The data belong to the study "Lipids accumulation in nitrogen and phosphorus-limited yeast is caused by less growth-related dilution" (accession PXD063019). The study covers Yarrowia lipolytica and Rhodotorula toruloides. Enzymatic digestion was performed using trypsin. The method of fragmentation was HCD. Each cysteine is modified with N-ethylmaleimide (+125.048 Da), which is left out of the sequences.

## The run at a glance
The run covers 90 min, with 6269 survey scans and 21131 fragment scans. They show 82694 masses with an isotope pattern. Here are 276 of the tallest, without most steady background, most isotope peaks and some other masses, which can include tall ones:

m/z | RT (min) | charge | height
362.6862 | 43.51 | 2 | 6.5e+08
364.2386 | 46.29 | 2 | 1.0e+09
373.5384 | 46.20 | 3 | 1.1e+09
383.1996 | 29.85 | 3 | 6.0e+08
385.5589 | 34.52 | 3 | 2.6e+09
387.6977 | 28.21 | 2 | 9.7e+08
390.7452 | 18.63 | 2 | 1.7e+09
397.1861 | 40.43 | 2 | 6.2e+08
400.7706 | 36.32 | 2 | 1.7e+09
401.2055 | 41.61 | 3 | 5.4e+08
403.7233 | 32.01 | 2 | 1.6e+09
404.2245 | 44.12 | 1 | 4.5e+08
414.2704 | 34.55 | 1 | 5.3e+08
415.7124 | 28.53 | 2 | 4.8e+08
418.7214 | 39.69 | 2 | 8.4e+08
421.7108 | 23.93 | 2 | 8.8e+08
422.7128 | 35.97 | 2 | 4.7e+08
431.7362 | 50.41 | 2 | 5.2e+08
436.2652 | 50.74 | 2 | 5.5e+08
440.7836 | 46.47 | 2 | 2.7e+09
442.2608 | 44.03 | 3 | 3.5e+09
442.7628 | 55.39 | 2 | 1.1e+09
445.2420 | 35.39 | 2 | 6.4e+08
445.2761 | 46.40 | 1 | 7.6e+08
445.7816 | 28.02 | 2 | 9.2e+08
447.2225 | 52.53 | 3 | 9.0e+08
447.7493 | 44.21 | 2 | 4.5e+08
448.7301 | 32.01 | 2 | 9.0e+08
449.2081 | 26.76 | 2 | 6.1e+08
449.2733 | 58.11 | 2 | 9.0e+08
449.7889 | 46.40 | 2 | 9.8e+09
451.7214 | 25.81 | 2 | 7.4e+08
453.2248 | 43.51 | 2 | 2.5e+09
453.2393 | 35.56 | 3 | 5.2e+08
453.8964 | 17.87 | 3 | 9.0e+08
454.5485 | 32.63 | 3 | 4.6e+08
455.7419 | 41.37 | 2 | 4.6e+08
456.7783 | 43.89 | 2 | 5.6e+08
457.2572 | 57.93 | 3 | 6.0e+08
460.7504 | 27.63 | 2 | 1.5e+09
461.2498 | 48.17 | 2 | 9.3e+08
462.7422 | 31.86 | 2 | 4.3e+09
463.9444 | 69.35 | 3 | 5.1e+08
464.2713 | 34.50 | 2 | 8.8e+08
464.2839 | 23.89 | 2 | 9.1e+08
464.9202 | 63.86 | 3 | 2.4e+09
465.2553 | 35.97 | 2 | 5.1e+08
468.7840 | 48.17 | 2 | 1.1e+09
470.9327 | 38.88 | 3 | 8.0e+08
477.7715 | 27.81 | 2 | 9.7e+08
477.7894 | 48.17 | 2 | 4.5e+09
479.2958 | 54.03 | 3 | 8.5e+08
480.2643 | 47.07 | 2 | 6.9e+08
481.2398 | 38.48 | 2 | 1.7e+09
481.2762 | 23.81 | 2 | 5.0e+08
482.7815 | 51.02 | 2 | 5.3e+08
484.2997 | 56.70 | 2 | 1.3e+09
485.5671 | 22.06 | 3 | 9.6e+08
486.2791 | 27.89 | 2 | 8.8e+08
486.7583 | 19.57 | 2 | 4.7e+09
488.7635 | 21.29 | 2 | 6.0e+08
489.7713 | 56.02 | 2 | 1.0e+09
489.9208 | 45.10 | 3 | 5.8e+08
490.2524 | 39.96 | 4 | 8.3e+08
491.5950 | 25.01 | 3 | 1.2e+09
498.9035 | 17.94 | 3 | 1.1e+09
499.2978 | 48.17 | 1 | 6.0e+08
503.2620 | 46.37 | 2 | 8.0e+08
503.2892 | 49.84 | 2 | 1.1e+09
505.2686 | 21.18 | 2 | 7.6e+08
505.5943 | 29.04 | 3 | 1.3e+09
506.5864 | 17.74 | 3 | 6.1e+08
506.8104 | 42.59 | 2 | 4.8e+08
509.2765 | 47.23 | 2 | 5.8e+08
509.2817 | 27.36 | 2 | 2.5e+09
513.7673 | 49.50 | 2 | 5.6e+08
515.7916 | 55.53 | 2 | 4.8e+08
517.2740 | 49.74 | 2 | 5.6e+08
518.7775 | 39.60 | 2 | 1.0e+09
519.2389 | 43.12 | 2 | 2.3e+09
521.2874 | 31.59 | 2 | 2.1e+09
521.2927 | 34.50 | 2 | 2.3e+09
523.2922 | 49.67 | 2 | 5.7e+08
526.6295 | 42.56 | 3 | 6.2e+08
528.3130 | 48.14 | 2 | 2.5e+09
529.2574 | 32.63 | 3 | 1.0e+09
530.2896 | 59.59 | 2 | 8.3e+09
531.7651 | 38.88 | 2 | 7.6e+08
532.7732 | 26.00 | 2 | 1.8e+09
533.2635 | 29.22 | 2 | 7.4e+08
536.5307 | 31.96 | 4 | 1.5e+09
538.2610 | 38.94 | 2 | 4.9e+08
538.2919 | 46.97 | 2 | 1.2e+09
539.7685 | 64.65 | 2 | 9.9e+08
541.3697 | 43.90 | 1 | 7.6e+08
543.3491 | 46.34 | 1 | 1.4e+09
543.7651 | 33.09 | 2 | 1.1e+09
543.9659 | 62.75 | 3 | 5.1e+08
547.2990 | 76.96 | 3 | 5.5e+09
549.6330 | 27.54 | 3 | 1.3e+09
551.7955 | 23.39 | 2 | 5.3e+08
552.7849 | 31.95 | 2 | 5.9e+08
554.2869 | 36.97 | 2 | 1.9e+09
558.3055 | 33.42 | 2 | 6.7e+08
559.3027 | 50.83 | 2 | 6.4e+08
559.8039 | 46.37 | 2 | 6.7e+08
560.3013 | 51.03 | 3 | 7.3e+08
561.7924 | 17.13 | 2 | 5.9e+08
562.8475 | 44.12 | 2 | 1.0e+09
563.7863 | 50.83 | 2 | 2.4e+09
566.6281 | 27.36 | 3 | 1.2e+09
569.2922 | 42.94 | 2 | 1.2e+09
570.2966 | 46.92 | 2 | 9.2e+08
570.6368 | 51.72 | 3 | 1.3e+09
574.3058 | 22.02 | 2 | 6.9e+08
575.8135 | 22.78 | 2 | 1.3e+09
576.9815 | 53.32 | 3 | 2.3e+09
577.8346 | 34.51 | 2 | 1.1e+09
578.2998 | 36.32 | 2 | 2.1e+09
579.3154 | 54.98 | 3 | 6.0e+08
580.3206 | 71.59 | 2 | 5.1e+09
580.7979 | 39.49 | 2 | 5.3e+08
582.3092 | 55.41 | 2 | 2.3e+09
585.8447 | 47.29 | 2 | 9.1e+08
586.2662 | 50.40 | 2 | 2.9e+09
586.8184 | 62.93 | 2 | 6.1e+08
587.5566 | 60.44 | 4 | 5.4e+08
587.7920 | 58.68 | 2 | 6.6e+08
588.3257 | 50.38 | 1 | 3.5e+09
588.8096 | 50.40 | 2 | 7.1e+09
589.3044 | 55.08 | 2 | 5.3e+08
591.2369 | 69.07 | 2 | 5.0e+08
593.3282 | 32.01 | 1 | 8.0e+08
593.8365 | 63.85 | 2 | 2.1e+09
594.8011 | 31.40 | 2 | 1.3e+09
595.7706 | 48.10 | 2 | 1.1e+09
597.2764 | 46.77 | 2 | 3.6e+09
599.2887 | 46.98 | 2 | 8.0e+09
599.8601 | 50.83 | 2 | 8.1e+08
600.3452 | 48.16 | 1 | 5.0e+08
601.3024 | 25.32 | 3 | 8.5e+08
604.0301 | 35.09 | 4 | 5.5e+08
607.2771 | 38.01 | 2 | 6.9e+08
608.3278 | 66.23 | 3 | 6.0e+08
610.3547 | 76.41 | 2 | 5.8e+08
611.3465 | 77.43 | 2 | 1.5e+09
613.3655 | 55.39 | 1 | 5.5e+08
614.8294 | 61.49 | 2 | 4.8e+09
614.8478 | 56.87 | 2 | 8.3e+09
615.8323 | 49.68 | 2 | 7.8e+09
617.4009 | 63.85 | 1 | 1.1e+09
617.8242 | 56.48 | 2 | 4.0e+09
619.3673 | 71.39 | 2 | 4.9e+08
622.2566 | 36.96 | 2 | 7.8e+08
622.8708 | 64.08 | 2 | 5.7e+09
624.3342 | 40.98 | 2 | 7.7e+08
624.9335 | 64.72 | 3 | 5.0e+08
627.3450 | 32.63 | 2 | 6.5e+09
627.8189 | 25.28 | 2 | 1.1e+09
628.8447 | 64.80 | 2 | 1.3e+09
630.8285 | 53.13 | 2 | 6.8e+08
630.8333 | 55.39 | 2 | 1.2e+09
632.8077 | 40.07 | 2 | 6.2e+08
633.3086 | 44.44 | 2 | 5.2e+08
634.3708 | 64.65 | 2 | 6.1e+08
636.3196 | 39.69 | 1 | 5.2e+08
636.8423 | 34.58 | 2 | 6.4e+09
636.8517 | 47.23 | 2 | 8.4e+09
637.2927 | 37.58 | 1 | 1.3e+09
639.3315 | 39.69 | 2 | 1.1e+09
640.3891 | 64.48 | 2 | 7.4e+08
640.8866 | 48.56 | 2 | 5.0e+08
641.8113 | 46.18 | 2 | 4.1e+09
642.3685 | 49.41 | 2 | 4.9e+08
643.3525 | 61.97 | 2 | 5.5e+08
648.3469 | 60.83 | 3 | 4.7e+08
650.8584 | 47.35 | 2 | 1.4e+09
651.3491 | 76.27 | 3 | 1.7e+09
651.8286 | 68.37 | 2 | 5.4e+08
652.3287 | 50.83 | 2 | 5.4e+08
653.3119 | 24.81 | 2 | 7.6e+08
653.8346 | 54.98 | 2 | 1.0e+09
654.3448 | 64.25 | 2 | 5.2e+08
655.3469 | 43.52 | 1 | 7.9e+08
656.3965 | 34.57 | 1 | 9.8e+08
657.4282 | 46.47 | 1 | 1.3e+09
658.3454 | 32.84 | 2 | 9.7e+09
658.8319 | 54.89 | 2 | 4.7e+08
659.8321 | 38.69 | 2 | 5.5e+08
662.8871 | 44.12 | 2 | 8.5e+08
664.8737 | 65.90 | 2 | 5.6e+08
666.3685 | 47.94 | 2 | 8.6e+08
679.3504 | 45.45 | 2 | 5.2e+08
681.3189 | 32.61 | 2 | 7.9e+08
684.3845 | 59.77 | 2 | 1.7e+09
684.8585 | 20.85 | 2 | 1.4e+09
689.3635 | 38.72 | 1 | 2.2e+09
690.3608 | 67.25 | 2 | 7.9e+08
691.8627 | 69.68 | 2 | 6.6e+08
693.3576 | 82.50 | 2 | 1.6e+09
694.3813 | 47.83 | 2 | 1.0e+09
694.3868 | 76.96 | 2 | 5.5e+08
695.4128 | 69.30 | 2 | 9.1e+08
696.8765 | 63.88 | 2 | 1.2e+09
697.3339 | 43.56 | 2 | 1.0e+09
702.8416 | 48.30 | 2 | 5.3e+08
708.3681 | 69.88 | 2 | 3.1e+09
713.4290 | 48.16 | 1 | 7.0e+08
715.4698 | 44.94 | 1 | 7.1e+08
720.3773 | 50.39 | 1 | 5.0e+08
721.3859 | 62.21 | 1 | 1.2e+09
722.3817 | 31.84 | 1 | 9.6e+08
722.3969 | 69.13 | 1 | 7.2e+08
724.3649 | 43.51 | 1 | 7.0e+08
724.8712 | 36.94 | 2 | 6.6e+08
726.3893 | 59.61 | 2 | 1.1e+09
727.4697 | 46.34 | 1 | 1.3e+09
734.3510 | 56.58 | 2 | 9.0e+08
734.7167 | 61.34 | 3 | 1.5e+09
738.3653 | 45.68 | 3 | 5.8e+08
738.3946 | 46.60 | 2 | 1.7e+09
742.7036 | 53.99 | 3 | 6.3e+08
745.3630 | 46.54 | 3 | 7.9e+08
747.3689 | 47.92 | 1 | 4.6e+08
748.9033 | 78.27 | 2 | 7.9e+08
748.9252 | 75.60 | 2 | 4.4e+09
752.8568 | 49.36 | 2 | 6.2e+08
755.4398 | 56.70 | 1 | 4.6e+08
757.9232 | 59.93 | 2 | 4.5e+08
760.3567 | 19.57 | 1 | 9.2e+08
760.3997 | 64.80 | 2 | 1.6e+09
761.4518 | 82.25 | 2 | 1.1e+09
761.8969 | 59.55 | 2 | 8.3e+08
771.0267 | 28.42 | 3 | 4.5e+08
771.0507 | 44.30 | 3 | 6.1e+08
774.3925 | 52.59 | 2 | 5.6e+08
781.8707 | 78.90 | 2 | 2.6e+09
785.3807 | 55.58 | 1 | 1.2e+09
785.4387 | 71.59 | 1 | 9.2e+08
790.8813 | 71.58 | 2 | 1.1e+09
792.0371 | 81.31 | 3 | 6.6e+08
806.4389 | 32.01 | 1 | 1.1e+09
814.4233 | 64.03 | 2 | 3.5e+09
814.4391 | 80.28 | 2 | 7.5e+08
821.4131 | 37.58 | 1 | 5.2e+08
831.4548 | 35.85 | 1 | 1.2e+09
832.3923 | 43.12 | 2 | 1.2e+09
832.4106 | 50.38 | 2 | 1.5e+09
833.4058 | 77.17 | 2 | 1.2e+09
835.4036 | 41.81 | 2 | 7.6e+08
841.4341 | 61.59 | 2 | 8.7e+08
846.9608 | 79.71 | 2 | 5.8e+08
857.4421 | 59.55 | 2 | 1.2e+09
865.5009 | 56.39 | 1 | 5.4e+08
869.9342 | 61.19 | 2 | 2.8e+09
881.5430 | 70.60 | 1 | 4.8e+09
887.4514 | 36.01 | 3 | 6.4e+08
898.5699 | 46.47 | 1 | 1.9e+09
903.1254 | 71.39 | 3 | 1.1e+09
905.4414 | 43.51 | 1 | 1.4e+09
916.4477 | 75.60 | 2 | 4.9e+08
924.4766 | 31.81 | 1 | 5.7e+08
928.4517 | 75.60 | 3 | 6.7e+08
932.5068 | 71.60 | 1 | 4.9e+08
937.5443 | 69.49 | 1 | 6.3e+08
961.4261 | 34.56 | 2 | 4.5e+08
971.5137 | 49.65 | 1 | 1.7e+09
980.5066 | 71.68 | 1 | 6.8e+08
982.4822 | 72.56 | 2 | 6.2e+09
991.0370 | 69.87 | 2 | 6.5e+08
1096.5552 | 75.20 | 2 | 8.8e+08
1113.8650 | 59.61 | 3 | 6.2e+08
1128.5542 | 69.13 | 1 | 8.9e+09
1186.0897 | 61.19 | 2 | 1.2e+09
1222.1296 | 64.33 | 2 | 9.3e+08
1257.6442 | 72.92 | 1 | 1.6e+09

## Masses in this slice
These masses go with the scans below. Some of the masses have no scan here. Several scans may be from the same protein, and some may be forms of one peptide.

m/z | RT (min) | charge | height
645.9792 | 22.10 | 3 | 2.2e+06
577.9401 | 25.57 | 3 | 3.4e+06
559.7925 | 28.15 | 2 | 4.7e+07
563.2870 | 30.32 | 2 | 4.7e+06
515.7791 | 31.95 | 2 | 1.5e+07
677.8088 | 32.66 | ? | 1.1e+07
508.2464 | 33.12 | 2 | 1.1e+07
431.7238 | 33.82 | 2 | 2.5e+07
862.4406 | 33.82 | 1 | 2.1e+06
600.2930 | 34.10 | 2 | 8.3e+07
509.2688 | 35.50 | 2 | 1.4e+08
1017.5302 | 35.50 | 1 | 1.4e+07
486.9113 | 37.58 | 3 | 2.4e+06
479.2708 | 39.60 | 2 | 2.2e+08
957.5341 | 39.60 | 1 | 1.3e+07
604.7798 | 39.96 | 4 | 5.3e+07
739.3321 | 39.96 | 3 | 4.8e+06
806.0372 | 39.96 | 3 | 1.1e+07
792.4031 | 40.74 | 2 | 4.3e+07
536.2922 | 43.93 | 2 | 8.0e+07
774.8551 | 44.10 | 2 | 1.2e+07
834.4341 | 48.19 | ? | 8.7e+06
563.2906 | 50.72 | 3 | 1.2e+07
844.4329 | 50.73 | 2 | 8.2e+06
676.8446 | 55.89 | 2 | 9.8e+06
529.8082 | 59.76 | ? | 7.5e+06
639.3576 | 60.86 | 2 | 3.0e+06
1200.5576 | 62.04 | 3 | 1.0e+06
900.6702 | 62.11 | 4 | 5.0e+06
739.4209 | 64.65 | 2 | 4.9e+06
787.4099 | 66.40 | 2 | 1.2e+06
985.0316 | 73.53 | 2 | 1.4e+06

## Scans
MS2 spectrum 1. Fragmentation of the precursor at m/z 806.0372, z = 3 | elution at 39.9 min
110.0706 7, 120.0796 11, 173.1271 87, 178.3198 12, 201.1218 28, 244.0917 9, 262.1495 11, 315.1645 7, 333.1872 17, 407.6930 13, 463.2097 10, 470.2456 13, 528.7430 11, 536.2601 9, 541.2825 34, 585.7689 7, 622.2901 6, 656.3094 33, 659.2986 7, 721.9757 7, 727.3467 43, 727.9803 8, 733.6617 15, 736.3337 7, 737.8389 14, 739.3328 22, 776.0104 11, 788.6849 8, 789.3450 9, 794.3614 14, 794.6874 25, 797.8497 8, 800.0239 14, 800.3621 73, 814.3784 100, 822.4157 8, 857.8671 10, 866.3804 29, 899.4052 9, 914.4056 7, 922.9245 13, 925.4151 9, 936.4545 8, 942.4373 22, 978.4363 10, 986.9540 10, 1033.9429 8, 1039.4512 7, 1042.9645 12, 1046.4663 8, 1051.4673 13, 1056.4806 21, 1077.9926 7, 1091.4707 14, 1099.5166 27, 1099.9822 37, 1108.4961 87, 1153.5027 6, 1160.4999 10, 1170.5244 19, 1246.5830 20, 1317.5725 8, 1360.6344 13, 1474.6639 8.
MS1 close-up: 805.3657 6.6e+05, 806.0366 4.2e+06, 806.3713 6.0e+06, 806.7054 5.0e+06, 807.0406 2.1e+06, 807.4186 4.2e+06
Match: TVNEQLHNYFNNQSADAHASR 0.99
Fragment annotation: 262.15 y2, 333.19 y3, 470.25 y4, 541.28 y5, 656.31 y6, 727.35 y7, 814.38 y8, 407.69 y8++, 942.44 y9, 1056.48 y10, 528.74 y10++, 1170.52 y11, 585.77 y11++, 659.30 y12++, 797.85 y14++, 866.38 y15++, 922.92 y16++, 986.95 y17++, 1051.47 y18++, 1108.50 y19++, 739.33 y19+++, 201.12 b2, 315.16 b3, 822.42 b7, 936.45 b8, 1099.52 b9, 1246.58 b10, 1360.63 b11, 1474.66 b12, 737.84 b12++, 1077.99 b19++, 925.42 y9-NH3, 463.21 y9-NH3++, 1039.45 y10-NH3, 1153.50 y11-NH3, 789.35 y14-NH3++, 857.87 y15-NH3++, 914.41 y16-NH3++, 978.44 y17-NH3++, 1042.96 y18-NH3++, 1099.98 y19-NH3++, 1033.94 b18-NH3++, 173.13 a2, 800.02 p-H2O+++, 800.36 p-NH3+++, 244.09 NE internal, 110.07 immonium H, 120.08 immonium F

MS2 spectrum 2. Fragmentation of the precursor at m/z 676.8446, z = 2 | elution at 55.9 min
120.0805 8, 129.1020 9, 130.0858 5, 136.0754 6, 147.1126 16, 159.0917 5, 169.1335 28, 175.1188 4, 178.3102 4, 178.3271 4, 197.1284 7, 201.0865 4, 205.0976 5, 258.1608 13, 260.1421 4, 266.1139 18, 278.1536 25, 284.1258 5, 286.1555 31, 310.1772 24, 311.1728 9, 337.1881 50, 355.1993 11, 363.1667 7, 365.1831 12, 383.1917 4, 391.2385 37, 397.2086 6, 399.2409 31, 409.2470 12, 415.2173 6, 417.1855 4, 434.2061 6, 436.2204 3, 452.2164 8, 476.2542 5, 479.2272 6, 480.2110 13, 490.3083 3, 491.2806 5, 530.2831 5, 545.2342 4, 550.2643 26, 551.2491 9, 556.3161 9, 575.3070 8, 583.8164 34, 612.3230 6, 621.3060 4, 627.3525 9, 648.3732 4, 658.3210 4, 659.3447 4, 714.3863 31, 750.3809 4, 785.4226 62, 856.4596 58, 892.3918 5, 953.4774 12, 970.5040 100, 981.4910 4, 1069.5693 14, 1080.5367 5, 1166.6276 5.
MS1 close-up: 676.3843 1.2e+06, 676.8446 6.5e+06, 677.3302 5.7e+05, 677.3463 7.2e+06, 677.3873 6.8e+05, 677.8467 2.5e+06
Match: EGPVNAASAFVYK 0.99
Fragment annotation: 147.11 y1, 310.18 y2, 409.25 y3, 556.32 y4, 627.35 y5, 714.39 y6, 785.42 y7, 856.46 y8, 970.50 y9, 1069.57 y10, 1166.63 y11, 583.82 y11++, 612.32 y12++, 284.13 b3, 383.19 b4, 129.10 y1-H2O, 130.09 y1-NH3, 391.24 y3-H2O, 953.48 y9-NH3, 575.31 y11-NH3++, 266.11 b3-H2O, 365.18 b4-H2O, 479.23 b5-H2O, 480.21 b5-NH3, 550.26 b6-H2O, 551.25 b6-NH3, 621.31 b7-H2O, 355.20 a4, 169.13 PV-CO internal, 197.13 PV internal, 311.17 PVN internal, 120.08 immonium F, 136.08 immonium Y

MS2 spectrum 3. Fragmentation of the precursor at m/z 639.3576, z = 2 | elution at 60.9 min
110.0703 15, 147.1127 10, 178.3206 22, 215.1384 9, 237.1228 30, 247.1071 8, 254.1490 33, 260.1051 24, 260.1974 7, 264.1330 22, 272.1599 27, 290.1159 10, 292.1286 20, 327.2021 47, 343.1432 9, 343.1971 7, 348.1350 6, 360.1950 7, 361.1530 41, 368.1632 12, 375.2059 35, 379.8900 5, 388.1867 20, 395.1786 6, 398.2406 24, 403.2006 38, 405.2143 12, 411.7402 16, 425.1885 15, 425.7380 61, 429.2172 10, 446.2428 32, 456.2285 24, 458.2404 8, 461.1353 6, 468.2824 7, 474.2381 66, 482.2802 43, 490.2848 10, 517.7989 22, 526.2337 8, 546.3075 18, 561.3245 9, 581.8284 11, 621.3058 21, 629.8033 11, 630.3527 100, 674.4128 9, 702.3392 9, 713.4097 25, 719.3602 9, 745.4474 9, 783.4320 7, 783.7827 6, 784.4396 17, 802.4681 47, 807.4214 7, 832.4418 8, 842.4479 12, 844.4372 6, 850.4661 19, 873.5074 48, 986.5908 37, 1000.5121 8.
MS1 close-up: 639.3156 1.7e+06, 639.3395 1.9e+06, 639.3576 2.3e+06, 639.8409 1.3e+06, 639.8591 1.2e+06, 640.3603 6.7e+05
Match: QYLAGALATEIK 0.99
Fragment annotation: 147.11 y1, 260.20 y2, 490.28 y4, 561.32 y5, 674.41 y6, 745.45 y7, 802.47 y8, 873.51 y9, 986.59 y10, 292.13 b2, 405.21 b3, 388.19 b3-NH3, 458.24 b4-H2O, 1000.51 b10-H2O, 264.13 a2, 630.35 p-H2O++

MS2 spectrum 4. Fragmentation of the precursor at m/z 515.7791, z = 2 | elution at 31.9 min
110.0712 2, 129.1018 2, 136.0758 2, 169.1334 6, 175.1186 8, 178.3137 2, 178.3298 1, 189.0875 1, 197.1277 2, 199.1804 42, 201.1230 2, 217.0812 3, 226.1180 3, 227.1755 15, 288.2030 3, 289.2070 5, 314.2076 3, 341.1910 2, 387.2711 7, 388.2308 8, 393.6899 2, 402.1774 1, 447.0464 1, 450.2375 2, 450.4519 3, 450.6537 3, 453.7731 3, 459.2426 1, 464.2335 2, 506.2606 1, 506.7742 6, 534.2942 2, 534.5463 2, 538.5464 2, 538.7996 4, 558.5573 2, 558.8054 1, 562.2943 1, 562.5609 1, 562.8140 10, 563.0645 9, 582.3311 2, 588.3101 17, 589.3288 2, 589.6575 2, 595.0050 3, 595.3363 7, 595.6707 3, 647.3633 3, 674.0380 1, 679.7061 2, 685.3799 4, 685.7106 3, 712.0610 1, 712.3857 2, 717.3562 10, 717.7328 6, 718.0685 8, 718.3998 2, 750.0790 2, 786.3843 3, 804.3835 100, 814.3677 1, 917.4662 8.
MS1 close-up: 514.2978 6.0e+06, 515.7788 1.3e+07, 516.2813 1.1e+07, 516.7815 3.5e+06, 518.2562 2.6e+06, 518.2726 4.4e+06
Match: LLSEAEGGVR 0.99
Fragment annotation: 175.12 y1, 388.23 y4, 588.31 y6, 717.36 y7, 804.38 y8, 917.47 y9, 459.24 y9++, 227.18 b2, 314.21 b3, 393.69 y8-H2O++, 450.24 y9-H2O++, 199.18 a2, 506.77 p-H2O++, 189.09 SE-CO internal, 201.12 LS internal, 217.08 SE internal

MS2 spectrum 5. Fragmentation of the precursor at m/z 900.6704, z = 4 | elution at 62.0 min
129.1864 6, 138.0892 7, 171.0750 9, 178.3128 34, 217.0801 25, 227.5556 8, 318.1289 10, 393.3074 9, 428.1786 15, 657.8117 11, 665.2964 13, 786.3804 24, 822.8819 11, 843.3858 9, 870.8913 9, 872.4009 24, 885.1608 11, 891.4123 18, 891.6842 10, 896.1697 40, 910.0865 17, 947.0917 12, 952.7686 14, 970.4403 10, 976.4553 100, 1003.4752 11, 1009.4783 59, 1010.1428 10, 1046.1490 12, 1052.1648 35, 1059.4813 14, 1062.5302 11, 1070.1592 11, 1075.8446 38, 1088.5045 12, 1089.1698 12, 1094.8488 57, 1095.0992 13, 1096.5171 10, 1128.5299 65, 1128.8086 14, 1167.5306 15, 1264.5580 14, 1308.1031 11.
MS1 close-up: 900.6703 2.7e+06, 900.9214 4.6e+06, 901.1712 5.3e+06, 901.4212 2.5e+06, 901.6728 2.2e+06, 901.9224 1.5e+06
Match: TDTGAQVAQLSGHTDSVTSVGWSHDGGLVATGGMDGK 0.90
Fragment annotation: 665.30 y7, 1062.53 y12, 657.81 y14++, 822.88 y17++, 1059.48 y22++, 1167.53 y24++, 1264.56 y26++, 843.39 y26+++, 1308.10 y27++, 910.09 y28+++, 952.77 y29+++, 976.46 y30+++, 1009.48 y31+++, 1052.16 y32+++, 1075.84 y33+++, 1094.85 y34+++, 1128.53 y35+++, 217.08 b2, 318.13 b3, 872.40 b9, 428.18 b5-H2O, 896.17 p-H2O++++

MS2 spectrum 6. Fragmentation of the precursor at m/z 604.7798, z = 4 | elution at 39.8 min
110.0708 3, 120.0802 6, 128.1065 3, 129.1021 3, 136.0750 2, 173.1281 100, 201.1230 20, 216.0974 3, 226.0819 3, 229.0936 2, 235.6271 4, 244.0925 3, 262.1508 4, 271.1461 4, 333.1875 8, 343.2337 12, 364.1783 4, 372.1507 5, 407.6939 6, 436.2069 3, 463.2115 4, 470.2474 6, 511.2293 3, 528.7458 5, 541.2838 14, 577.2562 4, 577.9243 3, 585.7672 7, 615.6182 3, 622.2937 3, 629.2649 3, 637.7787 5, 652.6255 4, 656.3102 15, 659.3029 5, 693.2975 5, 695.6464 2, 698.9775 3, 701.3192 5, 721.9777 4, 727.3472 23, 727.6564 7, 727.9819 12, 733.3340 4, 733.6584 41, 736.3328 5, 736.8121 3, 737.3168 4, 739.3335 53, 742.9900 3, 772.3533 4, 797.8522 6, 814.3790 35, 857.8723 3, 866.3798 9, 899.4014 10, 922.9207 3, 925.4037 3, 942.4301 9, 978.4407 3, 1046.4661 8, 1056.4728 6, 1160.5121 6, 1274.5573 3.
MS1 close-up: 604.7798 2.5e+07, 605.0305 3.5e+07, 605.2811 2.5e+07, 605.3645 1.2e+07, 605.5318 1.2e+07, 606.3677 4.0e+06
Same neutral mass as scan 1, at another charge and at about the same time. Shared peaks include scan 1's y10, y10++, y11++, y12++, y14++, y15++, y16++ and y19+++.
Match: TVNEQLHNYFNNQSADAHASR 0.99
Fragment annotation: 262.15 y2, 333.19 y3, 470.25 y4, 235.63 y4++, 541.28 y5, 271.15 y5++, 656.31 y6, 727.35 y7, 364.18 y7++, 814.38 y8, 407.69 y8++, 942.43 y9, 1056.47 y10, 528.75 y10++, 585.77 y11++, 659.30 y12++, 797.85 y14++, 866.38 y15++, 577.92 y15+++, 922.92 y16++, 615.62 y16+++, 701.32 y18+++, 739.33 y19+++, 772.35 y20+++, 201.12 b2, 925.40 y9-NH3, 463.21 y9-NH3++, 577.26 y11-NH3++, 857.87 y15-NH3++, 978.44 y17-NH3++, 173.13 a2, 216.10 QS internal, 226.08 NE-H2O internal, 229.09 NN internal, 244.09 NE internal, 372.15 NEQ internal, 110.07 immonium H, 120.08 immonium F, 136.08 immonium Y

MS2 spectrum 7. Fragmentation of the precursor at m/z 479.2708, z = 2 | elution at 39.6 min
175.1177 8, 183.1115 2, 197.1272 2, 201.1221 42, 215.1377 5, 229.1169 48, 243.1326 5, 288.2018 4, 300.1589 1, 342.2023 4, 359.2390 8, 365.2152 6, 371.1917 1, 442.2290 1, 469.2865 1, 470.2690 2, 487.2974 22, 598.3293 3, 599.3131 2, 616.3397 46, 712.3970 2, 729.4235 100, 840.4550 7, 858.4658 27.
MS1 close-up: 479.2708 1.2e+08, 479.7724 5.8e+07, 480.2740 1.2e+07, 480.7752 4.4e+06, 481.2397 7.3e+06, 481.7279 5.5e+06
Match: VEIEQAIR 0.99
Fragment annotation: 175.12 y1, 288.20 y2, 359.24 y3, 487.30 y4, 616.34 y5, 729.42 y6, 365.22 y6++, 858.47 y7, 229.12 b2, 342.20 b3, 469.29 y4-H2O, 598.33 y5-H2O, 300.16 y5-NH3++, 712.40 y6-NH3, 840.46 y7-H2O, 201.12 a2, 470.27 p-H2O++, 215.14 EI-CO internal, 243.13 EI internal, 371.19 IEQ internal, 442.23 IEQA internal

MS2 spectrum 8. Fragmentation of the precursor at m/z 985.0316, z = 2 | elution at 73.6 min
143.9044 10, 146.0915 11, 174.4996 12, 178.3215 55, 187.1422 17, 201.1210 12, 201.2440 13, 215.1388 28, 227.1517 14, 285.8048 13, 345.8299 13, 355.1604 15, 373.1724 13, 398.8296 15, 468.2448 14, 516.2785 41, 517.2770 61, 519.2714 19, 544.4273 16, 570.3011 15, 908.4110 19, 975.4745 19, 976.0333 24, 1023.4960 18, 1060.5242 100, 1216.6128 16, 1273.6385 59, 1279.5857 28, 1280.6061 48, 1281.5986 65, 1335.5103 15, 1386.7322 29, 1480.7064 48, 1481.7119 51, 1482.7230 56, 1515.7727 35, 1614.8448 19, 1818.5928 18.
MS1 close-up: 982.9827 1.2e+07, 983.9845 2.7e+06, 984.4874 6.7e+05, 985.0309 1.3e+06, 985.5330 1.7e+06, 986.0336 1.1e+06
Match: QILVELGGVPTASSAELER 0.90
Fragment annotation: 1060.52 y10, 1216.61 y12, 1273.64 y13, 1386.73 y14, 1515.77 y15, 1614.84 y16, 976.03 p-H2O++

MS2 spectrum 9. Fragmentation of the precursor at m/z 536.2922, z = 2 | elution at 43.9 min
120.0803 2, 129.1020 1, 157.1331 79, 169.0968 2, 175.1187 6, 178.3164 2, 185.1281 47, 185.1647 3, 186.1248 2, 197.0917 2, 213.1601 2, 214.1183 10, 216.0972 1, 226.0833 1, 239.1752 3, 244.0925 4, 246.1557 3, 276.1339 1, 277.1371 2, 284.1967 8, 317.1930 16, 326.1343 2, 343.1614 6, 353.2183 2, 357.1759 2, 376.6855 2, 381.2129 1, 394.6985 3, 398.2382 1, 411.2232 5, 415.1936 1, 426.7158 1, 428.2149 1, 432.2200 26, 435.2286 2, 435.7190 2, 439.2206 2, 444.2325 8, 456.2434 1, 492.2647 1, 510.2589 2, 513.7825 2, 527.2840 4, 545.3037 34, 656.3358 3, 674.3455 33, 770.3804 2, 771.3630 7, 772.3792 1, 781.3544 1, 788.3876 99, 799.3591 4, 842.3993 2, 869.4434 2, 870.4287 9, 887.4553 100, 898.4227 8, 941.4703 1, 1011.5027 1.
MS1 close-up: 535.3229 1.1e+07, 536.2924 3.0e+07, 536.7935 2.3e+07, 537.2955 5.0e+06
Match: AIVNELDAAR 0.99
Fragment annotation: 175.12 y1, 246.16 y2, 317.19 y3, 432.22 y4, 545.30 y5, 674.35 y6, 788.39 y7, 394.70 y7++, 887.46 y8, 444.23 y8++, 185.13 b2, 284.20 b3, 398.24 b4, 527.28 b5, 415.19 y4-NH3, 656.34 y6-H2O, 770.38 y7-H2O, 771.36 y7-NH3, 869.44 y8-H2O, 870.43 y8-NH3, 435.23 y8-H2O++, 435.72 y8-NH3++, 492.26 y9-NH3++, 381.21 b4-NH3, 510.26 b5-NH3, 157.13 a2, 185.16 IV-CO internal, 186.12 VN-CO internal, 213.16 IV internal, 214.12 VN internal, 216.10 NE-CO internal, 226.08 NE-H2O internal, 244.09 NE internal, 343.16 VNE internal, 357.18 NEL internal, 456.24 IVNE internal

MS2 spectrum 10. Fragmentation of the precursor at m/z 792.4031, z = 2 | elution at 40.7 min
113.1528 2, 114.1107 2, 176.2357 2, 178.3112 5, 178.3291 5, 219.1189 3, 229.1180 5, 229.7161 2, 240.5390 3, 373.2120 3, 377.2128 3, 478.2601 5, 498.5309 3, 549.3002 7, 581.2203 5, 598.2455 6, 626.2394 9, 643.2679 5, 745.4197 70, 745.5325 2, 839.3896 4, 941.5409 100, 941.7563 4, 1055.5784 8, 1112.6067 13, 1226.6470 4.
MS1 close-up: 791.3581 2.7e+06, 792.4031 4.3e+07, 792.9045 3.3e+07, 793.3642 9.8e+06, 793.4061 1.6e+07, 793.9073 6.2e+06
Match: LDENGNPVPVATTTR 0.99
Fragment annotation: 377.21 y3, 478.26 y4, 549.30 y5, 745.42 y7, 373.21 y7++, 941.54 y9, 1055.58 y10, 1112.61 y11, 1226.65 y12, 229.12 b2, 643.27 b6, 839.39 b8, 626.24 b6-NH3

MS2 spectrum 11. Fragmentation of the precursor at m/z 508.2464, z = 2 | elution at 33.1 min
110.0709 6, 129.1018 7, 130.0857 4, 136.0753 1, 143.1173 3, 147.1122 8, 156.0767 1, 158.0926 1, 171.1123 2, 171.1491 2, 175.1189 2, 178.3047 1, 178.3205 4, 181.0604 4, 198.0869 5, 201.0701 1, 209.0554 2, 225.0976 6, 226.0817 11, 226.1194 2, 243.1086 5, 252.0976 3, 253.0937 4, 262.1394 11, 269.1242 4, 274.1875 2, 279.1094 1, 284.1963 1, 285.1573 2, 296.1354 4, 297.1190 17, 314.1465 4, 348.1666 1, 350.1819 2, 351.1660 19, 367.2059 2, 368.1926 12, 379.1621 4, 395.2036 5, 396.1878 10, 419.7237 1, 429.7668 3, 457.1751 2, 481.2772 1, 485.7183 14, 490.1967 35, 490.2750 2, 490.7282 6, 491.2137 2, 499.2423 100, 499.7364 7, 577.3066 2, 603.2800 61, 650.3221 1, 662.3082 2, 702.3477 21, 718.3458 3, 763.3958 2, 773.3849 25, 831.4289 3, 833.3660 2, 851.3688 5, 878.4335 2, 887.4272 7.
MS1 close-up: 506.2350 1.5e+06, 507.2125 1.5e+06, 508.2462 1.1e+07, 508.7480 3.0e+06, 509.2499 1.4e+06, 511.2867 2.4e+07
Match: QNLGEVCK 0.45
Fragment annotation: 147.11 y1, 603.28 y4, 773.38 y6, 887.43 y7, 243.11 b2, 129.10 y1-H2O, 130.09 y1-NH3, 225.10 b2-H2O, 226.08 b2-NH3, 395.20 b4-H2O, 396.19 b4-NH3, 851.37 b7-H2O, 499.24 p-H2O++, 499.74 p-NH3++, 143.12 LG-CO internal, 171.11 LG internal, 285.16 NLG internal, 457.18 EVC internal

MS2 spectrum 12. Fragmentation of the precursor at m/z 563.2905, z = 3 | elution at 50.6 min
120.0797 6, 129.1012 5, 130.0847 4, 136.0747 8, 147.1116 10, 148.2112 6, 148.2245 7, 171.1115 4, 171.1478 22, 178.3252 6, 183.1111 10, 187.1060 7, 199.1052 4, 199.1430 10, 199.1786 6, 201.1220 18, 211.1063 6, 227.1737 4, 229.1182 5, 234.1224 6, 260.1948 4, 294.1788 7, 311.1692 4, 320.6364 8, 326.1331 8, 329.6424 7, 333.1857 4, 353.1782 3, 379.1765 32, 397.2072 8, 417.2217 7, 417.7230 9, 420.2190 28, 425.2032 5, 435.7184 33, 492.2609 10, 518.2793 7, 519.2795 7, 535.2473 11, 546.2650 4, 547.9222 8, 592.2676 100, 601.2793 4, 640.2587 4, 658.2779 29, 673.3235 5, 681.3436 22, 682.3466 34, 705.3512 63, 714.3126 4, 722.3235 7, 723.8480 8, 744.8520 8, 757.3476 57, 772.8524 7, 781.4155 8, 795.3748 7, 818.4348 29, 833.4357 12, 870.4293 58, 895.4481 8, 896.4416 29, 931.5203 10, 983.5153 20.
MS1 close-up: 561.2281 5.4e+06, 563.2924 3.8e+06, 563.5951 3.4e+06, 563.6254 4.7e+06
Match: HSSSSTAVLLLGDSGTR 0.99
Fragment annotation: 333.19 y3, 420.22 y4, 535.25 y5, 592.27 y6, 705.35 y7, 353.18 y7++, 818.43 y8, 931.52 y9, 658.28 b7, 329.64 b7++, 757.35 b8, 379.18 b8++, 870.43 b9, 435.72 b9++, 983.52 b10, 492.26 b10++, 320.64 b7-H2O++, 171.11 AV internal, 199.18 LL-CO internal, 227.17 LL internal

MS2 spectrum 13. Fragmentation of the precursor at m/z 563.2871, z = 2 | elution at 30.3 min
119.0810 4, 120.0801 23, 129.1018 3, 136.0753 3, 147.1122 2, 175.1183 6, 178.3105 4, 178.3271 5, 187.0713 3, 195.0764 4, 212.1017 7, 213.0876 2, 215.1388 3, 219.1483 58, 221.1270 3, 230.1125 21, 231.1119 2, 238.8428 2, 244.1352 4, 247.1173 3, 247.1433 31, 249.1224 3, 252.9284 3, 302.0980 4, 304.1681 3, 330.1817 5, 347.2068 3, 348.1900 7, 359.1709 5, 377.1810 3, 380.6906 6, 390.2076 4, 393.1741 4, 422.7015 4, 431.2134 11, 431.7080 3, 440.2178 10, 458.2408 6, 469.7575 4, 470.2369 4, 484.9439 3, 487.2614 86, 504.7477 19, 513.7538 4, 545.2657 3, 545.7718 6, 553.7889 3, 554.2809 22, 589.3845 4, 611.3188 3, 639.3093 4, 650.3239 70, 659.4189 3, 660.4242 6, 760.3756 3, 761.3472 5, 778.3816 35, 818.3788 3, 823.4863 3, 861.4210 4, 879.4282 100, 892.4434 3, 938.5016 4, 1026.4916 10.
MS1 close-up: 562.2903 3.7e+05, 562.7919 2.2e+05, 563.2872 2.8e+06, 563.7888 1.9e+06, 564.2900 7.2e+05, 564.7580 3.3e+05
Match: VFTQYPSQR 0.99
Fragment annotation: 175.12 y1, 390.21 y3, 487.26 y4, 244.14 y4++, 650.32 y5, 778.38 y6, 879.43 y7, 440.22 y7++, 1026.49 y8, 513.75 y8++, 247.14 b2, 348.19 b3, 639.31 b5, 470.24 y4-NH3, 760.38 y6-H2O, 761.35 y6-NH3, 380.69 y6-H2O++, 861.42 y7-H2O, 431.21 y7-H2O++, 431.71 y7-NH3++, 504.75 y8-H2O++, 330.18 b3-H2O, 458.24 b4-H2O, 219.15 a2, 611.32 a5, 554.28 p-H2O++, 212.10 TQ-H2O internal, 221.13 FT-CO internal, 230.11 TQ internal, 231.11 FT-H2O internal, 249.12 FT internal, 359.17 FTQ-H2O internal, 377.18 FTQ internal, 393.17 TQY internal, 120.08 immonium F, 136.08 immonium Y

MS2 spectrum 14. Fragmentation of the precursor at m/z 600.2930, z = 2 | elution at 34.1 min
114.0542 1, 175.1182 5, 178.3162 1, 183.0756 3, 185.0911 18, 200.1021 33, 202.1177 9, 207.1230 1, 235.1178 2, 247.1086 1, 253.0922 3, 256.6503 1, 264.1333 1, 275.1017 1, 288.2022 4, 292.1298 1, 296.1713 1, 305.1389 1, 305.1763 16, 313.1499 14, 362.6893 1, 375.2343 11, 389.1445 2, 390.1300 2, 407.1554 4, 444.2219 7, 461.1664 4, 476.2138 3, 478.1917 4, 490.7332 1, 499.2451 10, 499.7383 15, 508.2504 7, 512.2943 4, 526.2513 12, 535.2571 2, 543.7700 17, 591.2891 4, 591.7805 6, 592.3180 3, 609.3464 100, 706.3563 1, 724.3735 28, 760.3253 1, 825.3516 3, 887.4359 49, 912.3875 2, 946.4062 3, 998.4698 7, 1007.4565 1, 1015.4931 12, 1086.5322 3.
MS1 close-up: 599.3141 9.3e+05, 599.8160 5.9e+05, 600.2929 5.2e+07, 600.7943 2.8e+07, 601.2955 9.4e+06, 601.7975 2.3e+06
Match: [Acetyl]-AAQYDPHSIR 0.99
Fragment annotation: 175.12 y1, 288.20 y2, 375.23 y3, 512.29 y4, 609.35 y5, 305.18 y5++, 724.37 y6, 362.69 y6++, 887.44 y7, 444.22 y7++, 1015.49 y8, 508.25 y8++, 1086.53 y9, 543.77 y9++, 114.05 b1, 185.09 b2, 313.15 b3, 476.21 b4, 825.35 b7, 912.39 b8, 592.32 y5-NH3, 296.17 y5-H2O++, 706.36 y6-H2O, 998.47 y8-NH3, 499.25 y8-H2O++, 499.74 y8-NH3++, 535.26 y9-NH3++, 1007.46 b9-H2O, 591.29 p-H2O++, 591.78 p-NH3++, 200.10 AQ internal, 207.12 PH-CO internal, 235.12 PH internal, 264.13 QY-CO internal, 292.13 QY internal, 407.16 QYD internal, 478.19 AQYD internal

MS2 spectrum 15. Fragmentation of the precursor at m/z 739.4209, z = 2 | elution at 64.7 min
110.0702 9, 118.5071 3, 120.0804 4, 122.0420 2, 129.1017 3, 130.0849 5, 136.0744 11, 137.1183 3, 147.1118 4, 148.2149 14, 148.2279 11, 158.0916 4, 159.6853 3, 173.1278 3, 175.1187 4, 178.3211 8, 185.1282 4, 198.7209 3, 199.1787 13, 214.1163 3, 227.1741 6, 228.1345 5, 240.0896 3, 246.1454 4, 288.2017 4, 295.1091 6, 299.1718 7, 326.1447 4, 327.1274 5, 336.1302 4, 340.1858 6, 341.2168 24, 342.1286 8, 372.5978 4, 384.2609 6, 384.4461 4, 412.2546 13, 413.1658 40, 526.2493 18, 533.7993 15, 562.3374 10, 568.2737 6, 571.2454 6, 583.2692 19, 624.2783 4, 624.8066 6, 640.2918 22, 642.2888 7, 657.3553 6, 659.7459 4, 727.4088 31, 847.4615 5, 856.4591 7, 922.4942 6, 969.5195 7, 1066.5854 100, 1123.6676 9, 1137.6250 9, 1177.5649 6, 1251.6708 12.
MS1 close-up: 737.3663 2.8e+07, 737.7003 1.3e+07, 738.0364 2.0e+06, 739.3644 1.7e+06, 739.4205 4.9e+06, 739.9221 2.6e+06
Match: LLNAPLEPEVVGAR 0.99
Fragment annotation: 175.12 y1, 727.41 y7, 856.46 y8, 969.52 y9, 1066.59 y10, 533.80 y10++, 1137.63 y11, 1251.67 y12, 227.17 b2, 341.22 b3, 412.25 b4, 158.09 y1-NH3, 199.18 a2, 384.26 a4, 228.13 LN internal, 299.17 LNA internal, 340.19 PLE internal

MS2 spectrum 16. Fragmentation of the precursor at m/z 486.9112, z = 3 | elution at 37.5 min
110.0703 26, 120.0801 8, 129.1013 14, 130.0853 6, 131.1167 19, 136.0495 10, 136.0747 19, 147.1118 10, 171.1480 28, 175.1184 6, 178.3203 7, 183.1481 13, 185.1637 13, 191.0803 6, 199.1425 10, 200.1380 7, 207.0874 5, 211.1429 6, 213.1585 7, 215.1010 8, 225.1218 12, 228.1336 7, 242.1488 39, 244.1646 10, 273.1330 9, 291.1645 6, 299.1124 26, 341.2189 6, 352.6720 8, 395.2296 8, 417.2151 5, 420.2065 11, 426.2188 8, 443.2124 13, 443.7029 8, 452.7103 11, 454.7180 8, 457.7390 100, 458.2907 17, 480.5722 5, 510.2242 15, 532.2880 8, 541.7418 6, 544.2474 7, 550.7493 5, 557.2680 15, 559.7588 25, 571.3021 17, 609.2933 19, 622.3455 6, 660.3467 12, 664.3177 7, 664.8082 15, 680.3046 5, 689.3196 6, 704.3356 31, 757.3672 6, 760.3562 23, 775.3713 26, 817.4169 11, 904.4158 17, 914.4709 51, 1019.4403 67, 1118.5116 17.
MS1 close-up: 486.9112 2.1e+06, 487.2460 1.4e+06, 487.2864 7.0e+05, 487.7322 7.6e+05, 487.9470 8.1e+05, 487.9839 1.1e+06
Match: LQVVDEN[Deamidated]QHFTK 0.98
Fragment annotation: 147.11 y1, 395.23 y3, 532.29 y4, 660.35 y5, 775.37 y6, 904.42 y7, 452.71 y7++, 1019.44 y8, 510.22 y8++, 1118.51 y9, 559.76 y9++, 609.29 y10++, 242.15 b2, 341.22 b3, 129.10 y1-H2O, 130.09 y1-NH3, 757.37 y6-H2O, 443.70 y7-H2O++, 550.75 y9-H2O++, 664.32 y11-H2O++, 664.81 y11-NH3++, 225.12 b2-NH3, 443.21 VVDE internal, 110.07 immonium H, 120.08 immonium F

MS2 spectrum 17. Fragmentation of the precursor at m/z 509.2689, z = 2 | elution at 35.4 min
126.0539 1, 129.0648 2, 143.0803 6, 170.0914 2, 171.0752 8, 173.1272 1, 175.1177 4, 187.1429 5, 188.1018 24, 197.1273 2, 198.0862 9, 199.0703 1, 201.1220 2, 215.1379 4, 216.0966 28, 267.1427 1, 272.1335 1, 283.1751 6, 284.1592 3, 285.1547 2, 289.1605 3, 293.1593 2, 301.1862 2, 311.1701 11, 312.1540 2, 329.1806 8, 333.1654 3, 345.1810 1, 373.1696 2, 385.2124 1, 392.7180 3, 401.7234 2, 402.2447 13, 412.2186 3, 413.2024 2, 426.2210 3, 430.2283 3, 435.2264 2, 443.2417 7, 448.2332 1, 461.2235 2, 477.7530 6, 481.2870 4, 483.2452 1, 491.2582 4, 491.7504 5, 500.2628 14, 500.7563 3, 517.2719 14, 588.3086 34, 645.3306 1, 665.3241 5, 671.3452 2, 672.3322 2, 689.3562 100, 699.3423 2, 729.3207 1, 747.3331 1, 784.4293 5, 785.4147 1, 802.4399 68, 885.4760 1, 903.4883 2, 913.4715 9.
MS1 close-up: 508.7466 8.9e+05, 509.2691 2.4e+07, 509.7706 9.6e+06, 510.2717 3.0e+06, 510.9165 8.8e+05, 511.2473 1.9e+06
Match: NTLTADLNR 0.99
Fragment annotation: 175.12 y1, 289.16 y2, 402.24 y3, 517.27 y4, 588.31 y5, 689.36 y6, 345.18 y6++, 802.44 y7, 401.72 y7++, 903.49 y8, 216.10 b2, 329.18 b3, 430.23 b4, 272.13 y2-NH3, 671.35 y6-H2O, 672.33 y6-NH3, 784.43 y7-H2O, 785.41 y7-NH3, 392.72 y7-H2O++, 885.48 y8-H2O, 443.24 y8-H2O++, 198.09 b2-H2O, 199.07 b2-NH3, 311.17 b3-H2O, 312.15 b3-NH3, 412.22 b4-H2O, 413.20 b4-NH3, 188.10 a2, 301.19 a3, 500.26 p-H2O++, 500.76 p-NH3++, 187.14 TL-CO internal, 197.13 TL-H2O internal, 215.14 TL internal

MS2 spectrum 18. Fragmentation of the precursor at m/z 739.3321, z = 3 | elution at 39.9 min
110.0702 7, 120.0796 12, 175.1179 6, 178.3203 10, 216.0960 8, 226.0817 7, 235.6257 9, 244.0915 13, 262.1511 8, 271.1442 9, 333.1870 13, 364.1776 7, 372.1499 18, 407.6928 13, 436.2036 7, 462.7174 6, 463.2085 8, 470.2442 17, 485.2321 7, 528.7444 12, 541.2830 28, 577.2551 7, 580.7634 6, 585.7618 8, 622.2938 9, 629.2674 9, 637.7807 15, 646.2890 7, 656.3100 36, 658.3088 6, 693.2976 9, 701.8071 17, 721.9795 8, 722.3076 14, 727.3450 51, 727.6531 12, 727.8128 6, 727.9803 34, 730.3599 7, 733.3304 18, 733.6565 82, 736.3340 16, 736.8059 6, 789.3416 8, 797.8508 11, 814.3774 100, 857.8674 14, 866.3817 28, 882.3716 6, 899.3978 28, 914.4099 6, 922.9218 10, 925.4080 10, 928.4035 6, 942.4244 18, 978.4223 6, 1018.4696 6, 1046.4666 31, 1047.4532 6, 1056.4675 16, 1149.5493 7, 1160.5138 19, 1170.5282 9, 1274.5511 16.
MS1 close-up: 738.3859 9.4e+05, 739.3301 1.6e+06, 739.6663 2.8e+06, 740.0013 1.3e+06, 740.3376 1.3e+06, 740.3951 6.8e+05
Relative to scan 1, the neutral mass is about 200.12 Da lighter. The two peak together, so the shorter may have broken off the longer in the ion source. Recurring here: scan 1's y9, y10, y10++, y11, y11++, y14++, y15++ and y16++. Moved by the same mass: that scan's b7 to 622.29 (b5 here), b8 to 736.33 (b6 here), b9 to 899.40 (b7 here), b10 to 1046.47 (b8 here), b11 to 1160.51 (b9 here).
Match: NEQLHNYFNNQSADAHASR 0.99
Fragment annotation: 175.12 y1, 262.15 y2, 333.19 y3, 470.24 y4, 235.63 y4++, 541.28 y5, 271.14 y5++, 656.31 y6, 727.35 y7, 364.18 y7++, 814.38 y8, 407.69 y8++, 942.42 y9, 1056.47 y10, 528.74 y10++, 1170.53 y11, 585.76 y11++, 797.85 y14++, 866.38 y15++, 922.92 y16++, 244.09 b2, 372.15 b3, 485.23 b4, 622.29 b5, 736.33 b6, 899.40 b7, 1046.47 b8, 1160.51 b9, 580.76 b9++, 1274.55 b10, 637.78 b10++, 701.81 b11++, 925.41 y9-NH3, 462.72 y9-H2O++, 463.21 y9-NH3++, 577.26 y11-NH3++, 789.34 y14-NH3++, 857.87 y15-NH3++, 914.41 y16-NH3++, 226.08 b2-H2O, 882.37 b7-NH3, 629.27 b10-NH3++, 693.30 b11-NH3++, 736.81 b12-NH3++, 216.10 a2, 1018.47 a8, 733.33 p-H2O+++, 733.66 p-NH3+++, 110.07 immonium H, 120.08 immonium F

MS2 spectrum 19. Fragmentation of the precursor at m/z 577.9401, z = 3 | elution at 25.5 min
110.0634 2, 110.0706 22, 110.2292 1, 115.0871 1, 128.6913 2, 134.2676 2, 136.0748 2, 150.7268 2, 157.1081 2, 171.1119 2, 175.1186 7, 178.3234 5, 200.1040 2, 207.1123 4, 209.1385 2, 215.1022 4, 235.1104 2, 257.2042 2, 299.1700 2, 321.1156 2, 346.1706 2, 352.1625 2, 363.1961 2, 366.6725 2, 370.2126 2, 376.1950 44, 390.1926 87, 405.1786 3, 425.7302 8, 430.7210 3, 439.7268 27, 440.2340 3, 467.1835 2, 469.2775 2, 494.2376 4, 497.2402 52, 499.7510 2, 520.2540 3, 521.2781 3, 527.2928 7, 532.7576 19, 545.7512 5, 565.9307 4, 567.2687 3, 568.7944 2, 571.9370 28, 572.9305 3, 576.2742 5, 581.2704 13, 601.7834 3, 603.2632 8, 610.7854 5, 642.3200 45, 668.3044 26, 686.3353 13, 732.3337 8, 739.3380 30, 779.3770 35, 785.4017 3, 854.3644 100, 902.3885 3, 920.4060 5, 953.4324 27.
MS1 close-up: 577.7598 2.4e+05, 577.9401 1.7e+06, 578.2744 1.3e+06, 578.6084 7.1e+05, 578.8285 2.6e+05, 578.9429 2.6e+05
Match: RQLEDHVDASSMSTR 0.99
Fragment annotation: 175.12 y1, 363.20 y3, 494.24 y4, 581.27 y5, 668.30 y6, 739.34 y7, 854.36 y8, 953.43 y9, 545.75 y10++, 603.26 y11++, 527.29 b4, 642.32 b5, 779.38 b6, 390.19 b6++, 439.73 b7++, 497.24 b8++, 532.76 b9++, 576.27 b10++, 157.11 y1-H2O, 346.17 y3-NH3, 430.72 b7-H2O++, 567.27 b10-H2O++, 610.79 b11-H2O++, 571.94 p-H2O+++, 215.10 VD internal, 352.16 DHV internal, 110.07 immonium H

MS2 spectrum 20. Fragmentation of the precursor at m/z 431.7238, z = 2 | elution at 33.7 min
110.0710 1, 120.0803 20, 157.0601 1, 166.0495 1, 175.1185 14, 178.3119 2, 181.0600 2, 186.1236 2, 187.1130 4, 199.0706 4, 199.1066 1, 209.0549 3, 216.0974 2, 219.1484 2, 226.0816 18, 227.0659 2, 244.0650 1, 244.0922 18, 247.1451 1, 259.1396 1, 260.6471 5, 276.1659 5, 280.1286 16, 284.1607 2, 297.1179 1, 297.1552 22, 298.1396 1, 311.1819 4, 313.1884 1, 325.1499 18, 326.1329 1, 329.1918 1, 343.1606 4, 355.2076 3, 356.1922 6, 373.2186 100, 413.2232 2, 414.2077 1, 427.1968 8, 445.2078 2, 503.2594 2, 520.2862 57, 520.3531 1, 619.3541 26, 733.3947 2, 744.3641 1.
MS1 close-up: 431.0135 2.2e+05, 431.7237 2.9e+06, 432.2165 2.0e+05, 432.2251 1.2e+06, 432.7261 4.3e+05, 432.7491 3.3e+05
Match: ENVFPTR 0.99
Fragment annotation: 175.12 y1, 276.17 y2, 373.22 y3, 520.29 y4, 260.65 y4++, 619.35 y5, 733.39 y6, 244.09 b2, 343.16 b3, 259.14 y2-NH3, 355.21 y3-H2O, 356.19 y3-NH3, 503.26 y4-NH3, 226.08 b2-H2O, 227.07 b2-NH3, 325.15 b3-H2O, 326.13 b3-NH3, 216.10 a2, 199.11 PT internal, 219.15 VF-CO internal, 247.15 VF internal, 120.08 immonium F

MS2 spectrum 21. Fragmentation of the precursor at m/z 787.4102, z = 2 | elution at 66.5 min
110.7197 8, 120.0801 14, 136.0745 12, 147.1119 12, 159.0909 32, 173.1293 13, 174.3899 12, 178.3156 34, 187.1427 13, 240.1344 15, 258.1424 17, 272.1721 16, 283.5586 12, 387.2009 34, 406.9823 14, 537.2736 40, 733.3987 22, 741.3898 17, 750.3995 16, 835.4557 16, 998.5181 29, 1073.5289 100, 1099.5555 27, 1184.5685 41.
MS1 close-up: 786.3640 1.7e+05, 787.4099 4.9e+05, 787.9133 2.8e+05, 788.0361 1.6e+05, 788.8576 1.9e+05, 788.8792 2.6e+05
Match: no reliable match

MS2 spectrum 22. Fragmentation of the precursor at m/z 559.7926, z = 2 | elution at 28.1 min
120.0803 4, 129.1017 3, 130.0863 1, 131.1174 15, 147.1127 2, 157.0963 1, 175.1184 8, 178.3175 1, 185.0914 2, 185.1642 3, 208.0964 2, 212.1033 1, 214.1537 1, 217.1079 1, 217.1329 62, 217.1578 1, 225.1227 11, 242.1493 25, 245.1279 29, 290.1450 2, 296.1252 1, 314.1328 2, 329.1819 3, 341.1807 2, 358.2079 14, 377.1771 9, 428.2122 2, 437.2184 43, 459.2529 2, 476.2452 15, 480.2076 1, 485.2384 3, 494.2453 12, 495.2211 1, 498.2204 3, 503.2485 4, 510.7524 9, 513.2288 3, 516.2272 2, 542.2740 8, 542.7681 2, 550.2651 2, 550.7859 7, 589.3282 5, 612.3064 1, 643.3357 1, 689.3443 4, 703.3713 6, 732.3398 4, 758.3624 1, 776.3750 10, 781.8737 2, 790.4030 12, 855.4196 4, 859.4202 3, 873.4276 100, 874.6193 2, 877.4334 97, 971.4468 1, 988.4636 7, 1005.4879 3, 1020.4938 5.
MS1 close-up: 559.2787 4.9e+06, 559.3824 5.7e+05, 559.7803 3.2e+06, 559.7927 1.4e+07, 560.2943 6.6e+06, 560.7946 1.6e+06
Match: LQSSNIVSDR 0.99
Fragment annotation: 175.12 y1, 290.15 y2, 377.18 y3, 476.25 y4, 589.33 y5, 703.37 y6, 790.40 y7, 877.43 y8, 1005.49 y9, 503.25 y9++, 242.15 b2, 329.18 b3, 643.34 b6, 859.42 y8-H2O, 988.46 y9-NH3, 494.25 y9-H2O++, 225.12 b2-NH3, 513.23 b5-NH3, 214.15 a2, 550.79 p-H2O++

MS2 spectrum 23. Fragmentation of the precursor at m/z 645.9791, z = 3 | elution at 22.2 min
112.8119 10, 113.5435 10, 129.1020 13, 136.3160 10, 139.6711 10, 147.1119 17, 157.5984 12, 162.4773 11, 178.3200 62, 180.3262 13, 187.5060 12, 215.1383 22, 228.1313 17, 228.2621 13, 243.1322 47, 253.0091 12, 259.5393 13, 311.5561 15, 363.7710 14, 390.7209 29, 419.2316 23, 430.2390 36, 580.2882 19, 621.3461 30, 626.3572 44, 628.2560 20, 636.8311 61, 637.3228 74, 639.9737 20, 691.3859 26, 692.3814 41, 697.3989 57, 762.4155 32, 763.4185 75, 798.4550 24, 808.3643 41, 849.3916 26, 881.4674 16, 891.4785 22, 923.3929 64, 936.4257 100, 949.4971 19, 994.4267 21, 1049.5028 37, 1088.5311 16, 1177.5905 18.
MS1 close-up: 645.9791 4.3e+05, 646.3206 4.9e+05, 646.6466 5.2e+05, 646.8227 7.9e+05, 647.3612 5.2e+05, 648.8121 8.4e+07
Match: RTTAPVATGSADGSDESSVK 0.90
Fragment annotation: 147.11 y1, 808.36 y8, 923.39 y9, 994.43 y10, 430.24 b4, 626.36 b6, 697.40 b7, 129.10 y1-H2O, 390.72 b8-H2O++, 419.23 b9-H2O++, 639.97 p-H2O+++

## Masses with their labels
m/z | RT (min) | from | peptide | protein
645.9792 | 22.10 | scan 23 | RTTAPVATGSADGSDESSVK | High-temperature-induced dauer-formation protein-domain containing protein (A0A0K3CA81)
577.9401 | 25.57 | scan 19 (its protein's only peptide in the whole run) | RQLEDHVDASSMSTR | Proteophosphoglycan ppg4 (A0A2T0A881) (rests on one peptide)
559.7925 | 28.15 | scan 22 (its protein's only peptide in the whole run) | LQSSNIVSDR | BY PROTMAP: gi|472585147|gb|EMS22713.1| protein of gelsolin famlily [Rhodosporidium toruloides NP11] gi|647400088|emb|CDR45193.1| RHTO0S10e06546g1_1 [Rhodosporidium toruloides] (A0A0K3CFR5) (rests on one peptide)
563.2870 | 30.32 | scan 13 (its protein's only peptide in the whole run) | VFTQYPSQR | Alpha/Beta hydrolase fold (A0A0K3CQP9) (rests on one peptide)
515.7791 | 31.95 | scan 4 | LLSEAEGGVR | BY PROTMAP: gi|472585658|gb|EMS23209.1| Ras GTPase-activating protein [Rhodosporidium toruloides NP11] gi|647400654|emb|CDR46321.1| RHTO0S12e02960g1_1 [Rhodosporidium toruloides] (A0A0K3CQH9)
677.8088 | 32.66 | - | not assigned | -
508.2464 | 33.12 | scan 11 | QNLGEVCK (only a guess) | BY PROTMAP: gi|472585658|gb|EMS23209.1| Ras GTPase-activating protein [Rhodosporidium toruloides NP11] gi|647400654|emb|CDR46321.1| RHTO0S12e02960g1_1 [Rhodosporidium toruloides] (A0A0K3CQH9), if the peptide is right
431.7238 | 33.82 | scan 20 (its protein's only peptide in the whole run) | ENVFPTR | ATP synthase subunit D-domain containing protein (A0A0K3CK91) (rests on one peptide)
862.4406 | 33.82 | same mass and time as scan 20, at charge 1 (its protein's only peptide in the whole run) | ENVFPTR | ATP synthase subunit D-domain containing protein (A0A0K3CK91) (rests on one peptide)
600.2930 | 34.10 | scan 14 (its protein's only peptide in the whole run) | [Acetyl]-AAQYDPHSIR | Imidazoleglycerol-phosphate dehydratase (A0A0K3C6F9) (rests on one peptide)
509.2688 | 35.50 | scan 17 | NTLTADLNR | SEY1
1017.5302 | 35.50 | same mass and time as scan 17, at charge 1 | NTLTADLNR | SEY1
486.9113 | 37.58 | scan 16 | LQVVDEN[Deamidated]QHFTK | SEY1
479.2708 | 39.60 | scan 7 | VEIEQAIR | SEY1
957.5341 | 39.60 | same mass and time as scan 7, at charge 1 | VEIEQAIR | SEY1
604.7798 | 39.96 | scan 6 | TVNEQLHNYFNNQSADAHASR | SEY1
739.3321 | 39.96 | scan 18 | NEQLHNYFNNQSADAHASR | SEY1
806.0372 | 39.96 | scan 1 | TVNEQLHNYFNNQSADAHASR | SEY1
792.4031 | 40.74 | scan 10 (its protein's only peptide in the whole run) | LDENGNPVPVATTTR | Ubinuclein middle domain-containing protein (A0A0K3C7K4) (rests on one peptide)
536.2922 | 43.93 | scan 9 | AIVNELDAAR | Conserved oligomeric Golgi complex subunit 5 (A0A0K3CJW8)
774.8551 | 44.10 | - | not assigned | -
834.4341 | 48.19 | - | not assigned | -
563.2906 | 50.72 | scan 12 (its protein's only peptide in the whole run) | HSSSSTAVLLLGDSGTR | FGENESH: predicted gene_14.8 protein (A0A0K3CPG8) (rests on one peptide)
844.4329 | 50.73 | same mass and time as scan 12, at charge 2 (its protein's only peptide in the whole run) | HSSSSTAVLLLGDSGTR | FGENESH: predicted gene_14.8 protein (A0A0K3CPG8) (rests on one peptide)
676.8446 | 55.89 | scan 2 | EGPVNAASAFVYK | Conserved oligomeric Golgi complex subunit 5 (A0A0K3CJW8)
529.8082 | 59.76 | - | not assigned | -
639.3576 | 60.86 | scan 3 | QYLAGALATEIK | BY PROTMAP: gi|472585658|gb|EMS23209.1| Ras GTPase-activating protein [Rhodosporidium toruloides NP11] gi|647400654|emb|CDR46321.1| RHTO0S12e02960g1_1 [Rhodosporidium toruloides] (A0A0K3CQH9)
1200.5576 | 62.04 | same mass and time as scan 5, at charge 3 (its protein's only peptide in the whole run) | TDTGAQVAQLSGHTDSVTSVGWSHDGGLVATGGMDGK | RHTO0S01e03708g1_1 (A0A061ALL8) (rests on one peptide)
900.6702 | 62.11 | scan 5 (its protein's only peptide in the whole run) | TDTGAQVAQLSGHTDSVTSVGWSHDGGLVATGGMDGK | RHTO0S01e03708g1_1 (A0A061ALL8) (rests on one peptide)
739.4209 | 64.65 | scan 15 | LLNAPLEPEVVGAR | High-temperature-induced dauer-formation protein-domain containing protein (A0A0K3CA81)
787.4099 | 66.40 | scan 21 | not assigned | -
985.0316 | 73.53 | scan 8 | QILVELGGVPTASSAELER | BY PROTMAP: gi|472585658|gb|EMS23209.1| Ras GTPase-activating protein [Rhodosporidium toruloides NP11] gi|647400654|emb|CDR46321.1| RHTO0S12e02960g1_1 [Rhodosporidium toruloides] (A0A0K3CQH9)

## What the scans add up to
- Scans 1, 6, 7, 16, 17 and 18: 5 peptides of FGENESH: predicted gene_16.117 protein (SEY1, A0A0K3CRV0). These scans cover residues 67-78, 248-256, 454-461 and 815-835 of its 867 residues.
- Scans 2 and 9: 2 peptides of Conserved oligomeric Golgi complex subunit 5 (FGENESH: predicted gene_11.326, A0A0K3CJW8). These scans cover residues 326-338 and 530-539 of its 887 residues.
- Scans 3, 4 and 8: 3 peptides of BY PROTMAP: gi|472585658|gb|EMS23209.1| Ras GTPase-activating protein [Rhodosporidium toruloides NP11] gi|647400654|emb|CDR46321.1| RHTO0S12e02960g1_1 [Rhodosporidium toruloides] (FGENESH: predicted gene_14.141, A0A0K3CQH9). These scans cover residues 515-524, 1051-1062 and 1307-1325 of its 1636 residues. Scan 11 may belong here too.
- Scans 15 and 23: 2 peptides of High-temperature-induced dauer-formation protein-domain containing protein (FGENESH: predicted gene_5.70, A0A0K3CA81). These scans cover residues 364-383 and 568-581 of its 1032 residues.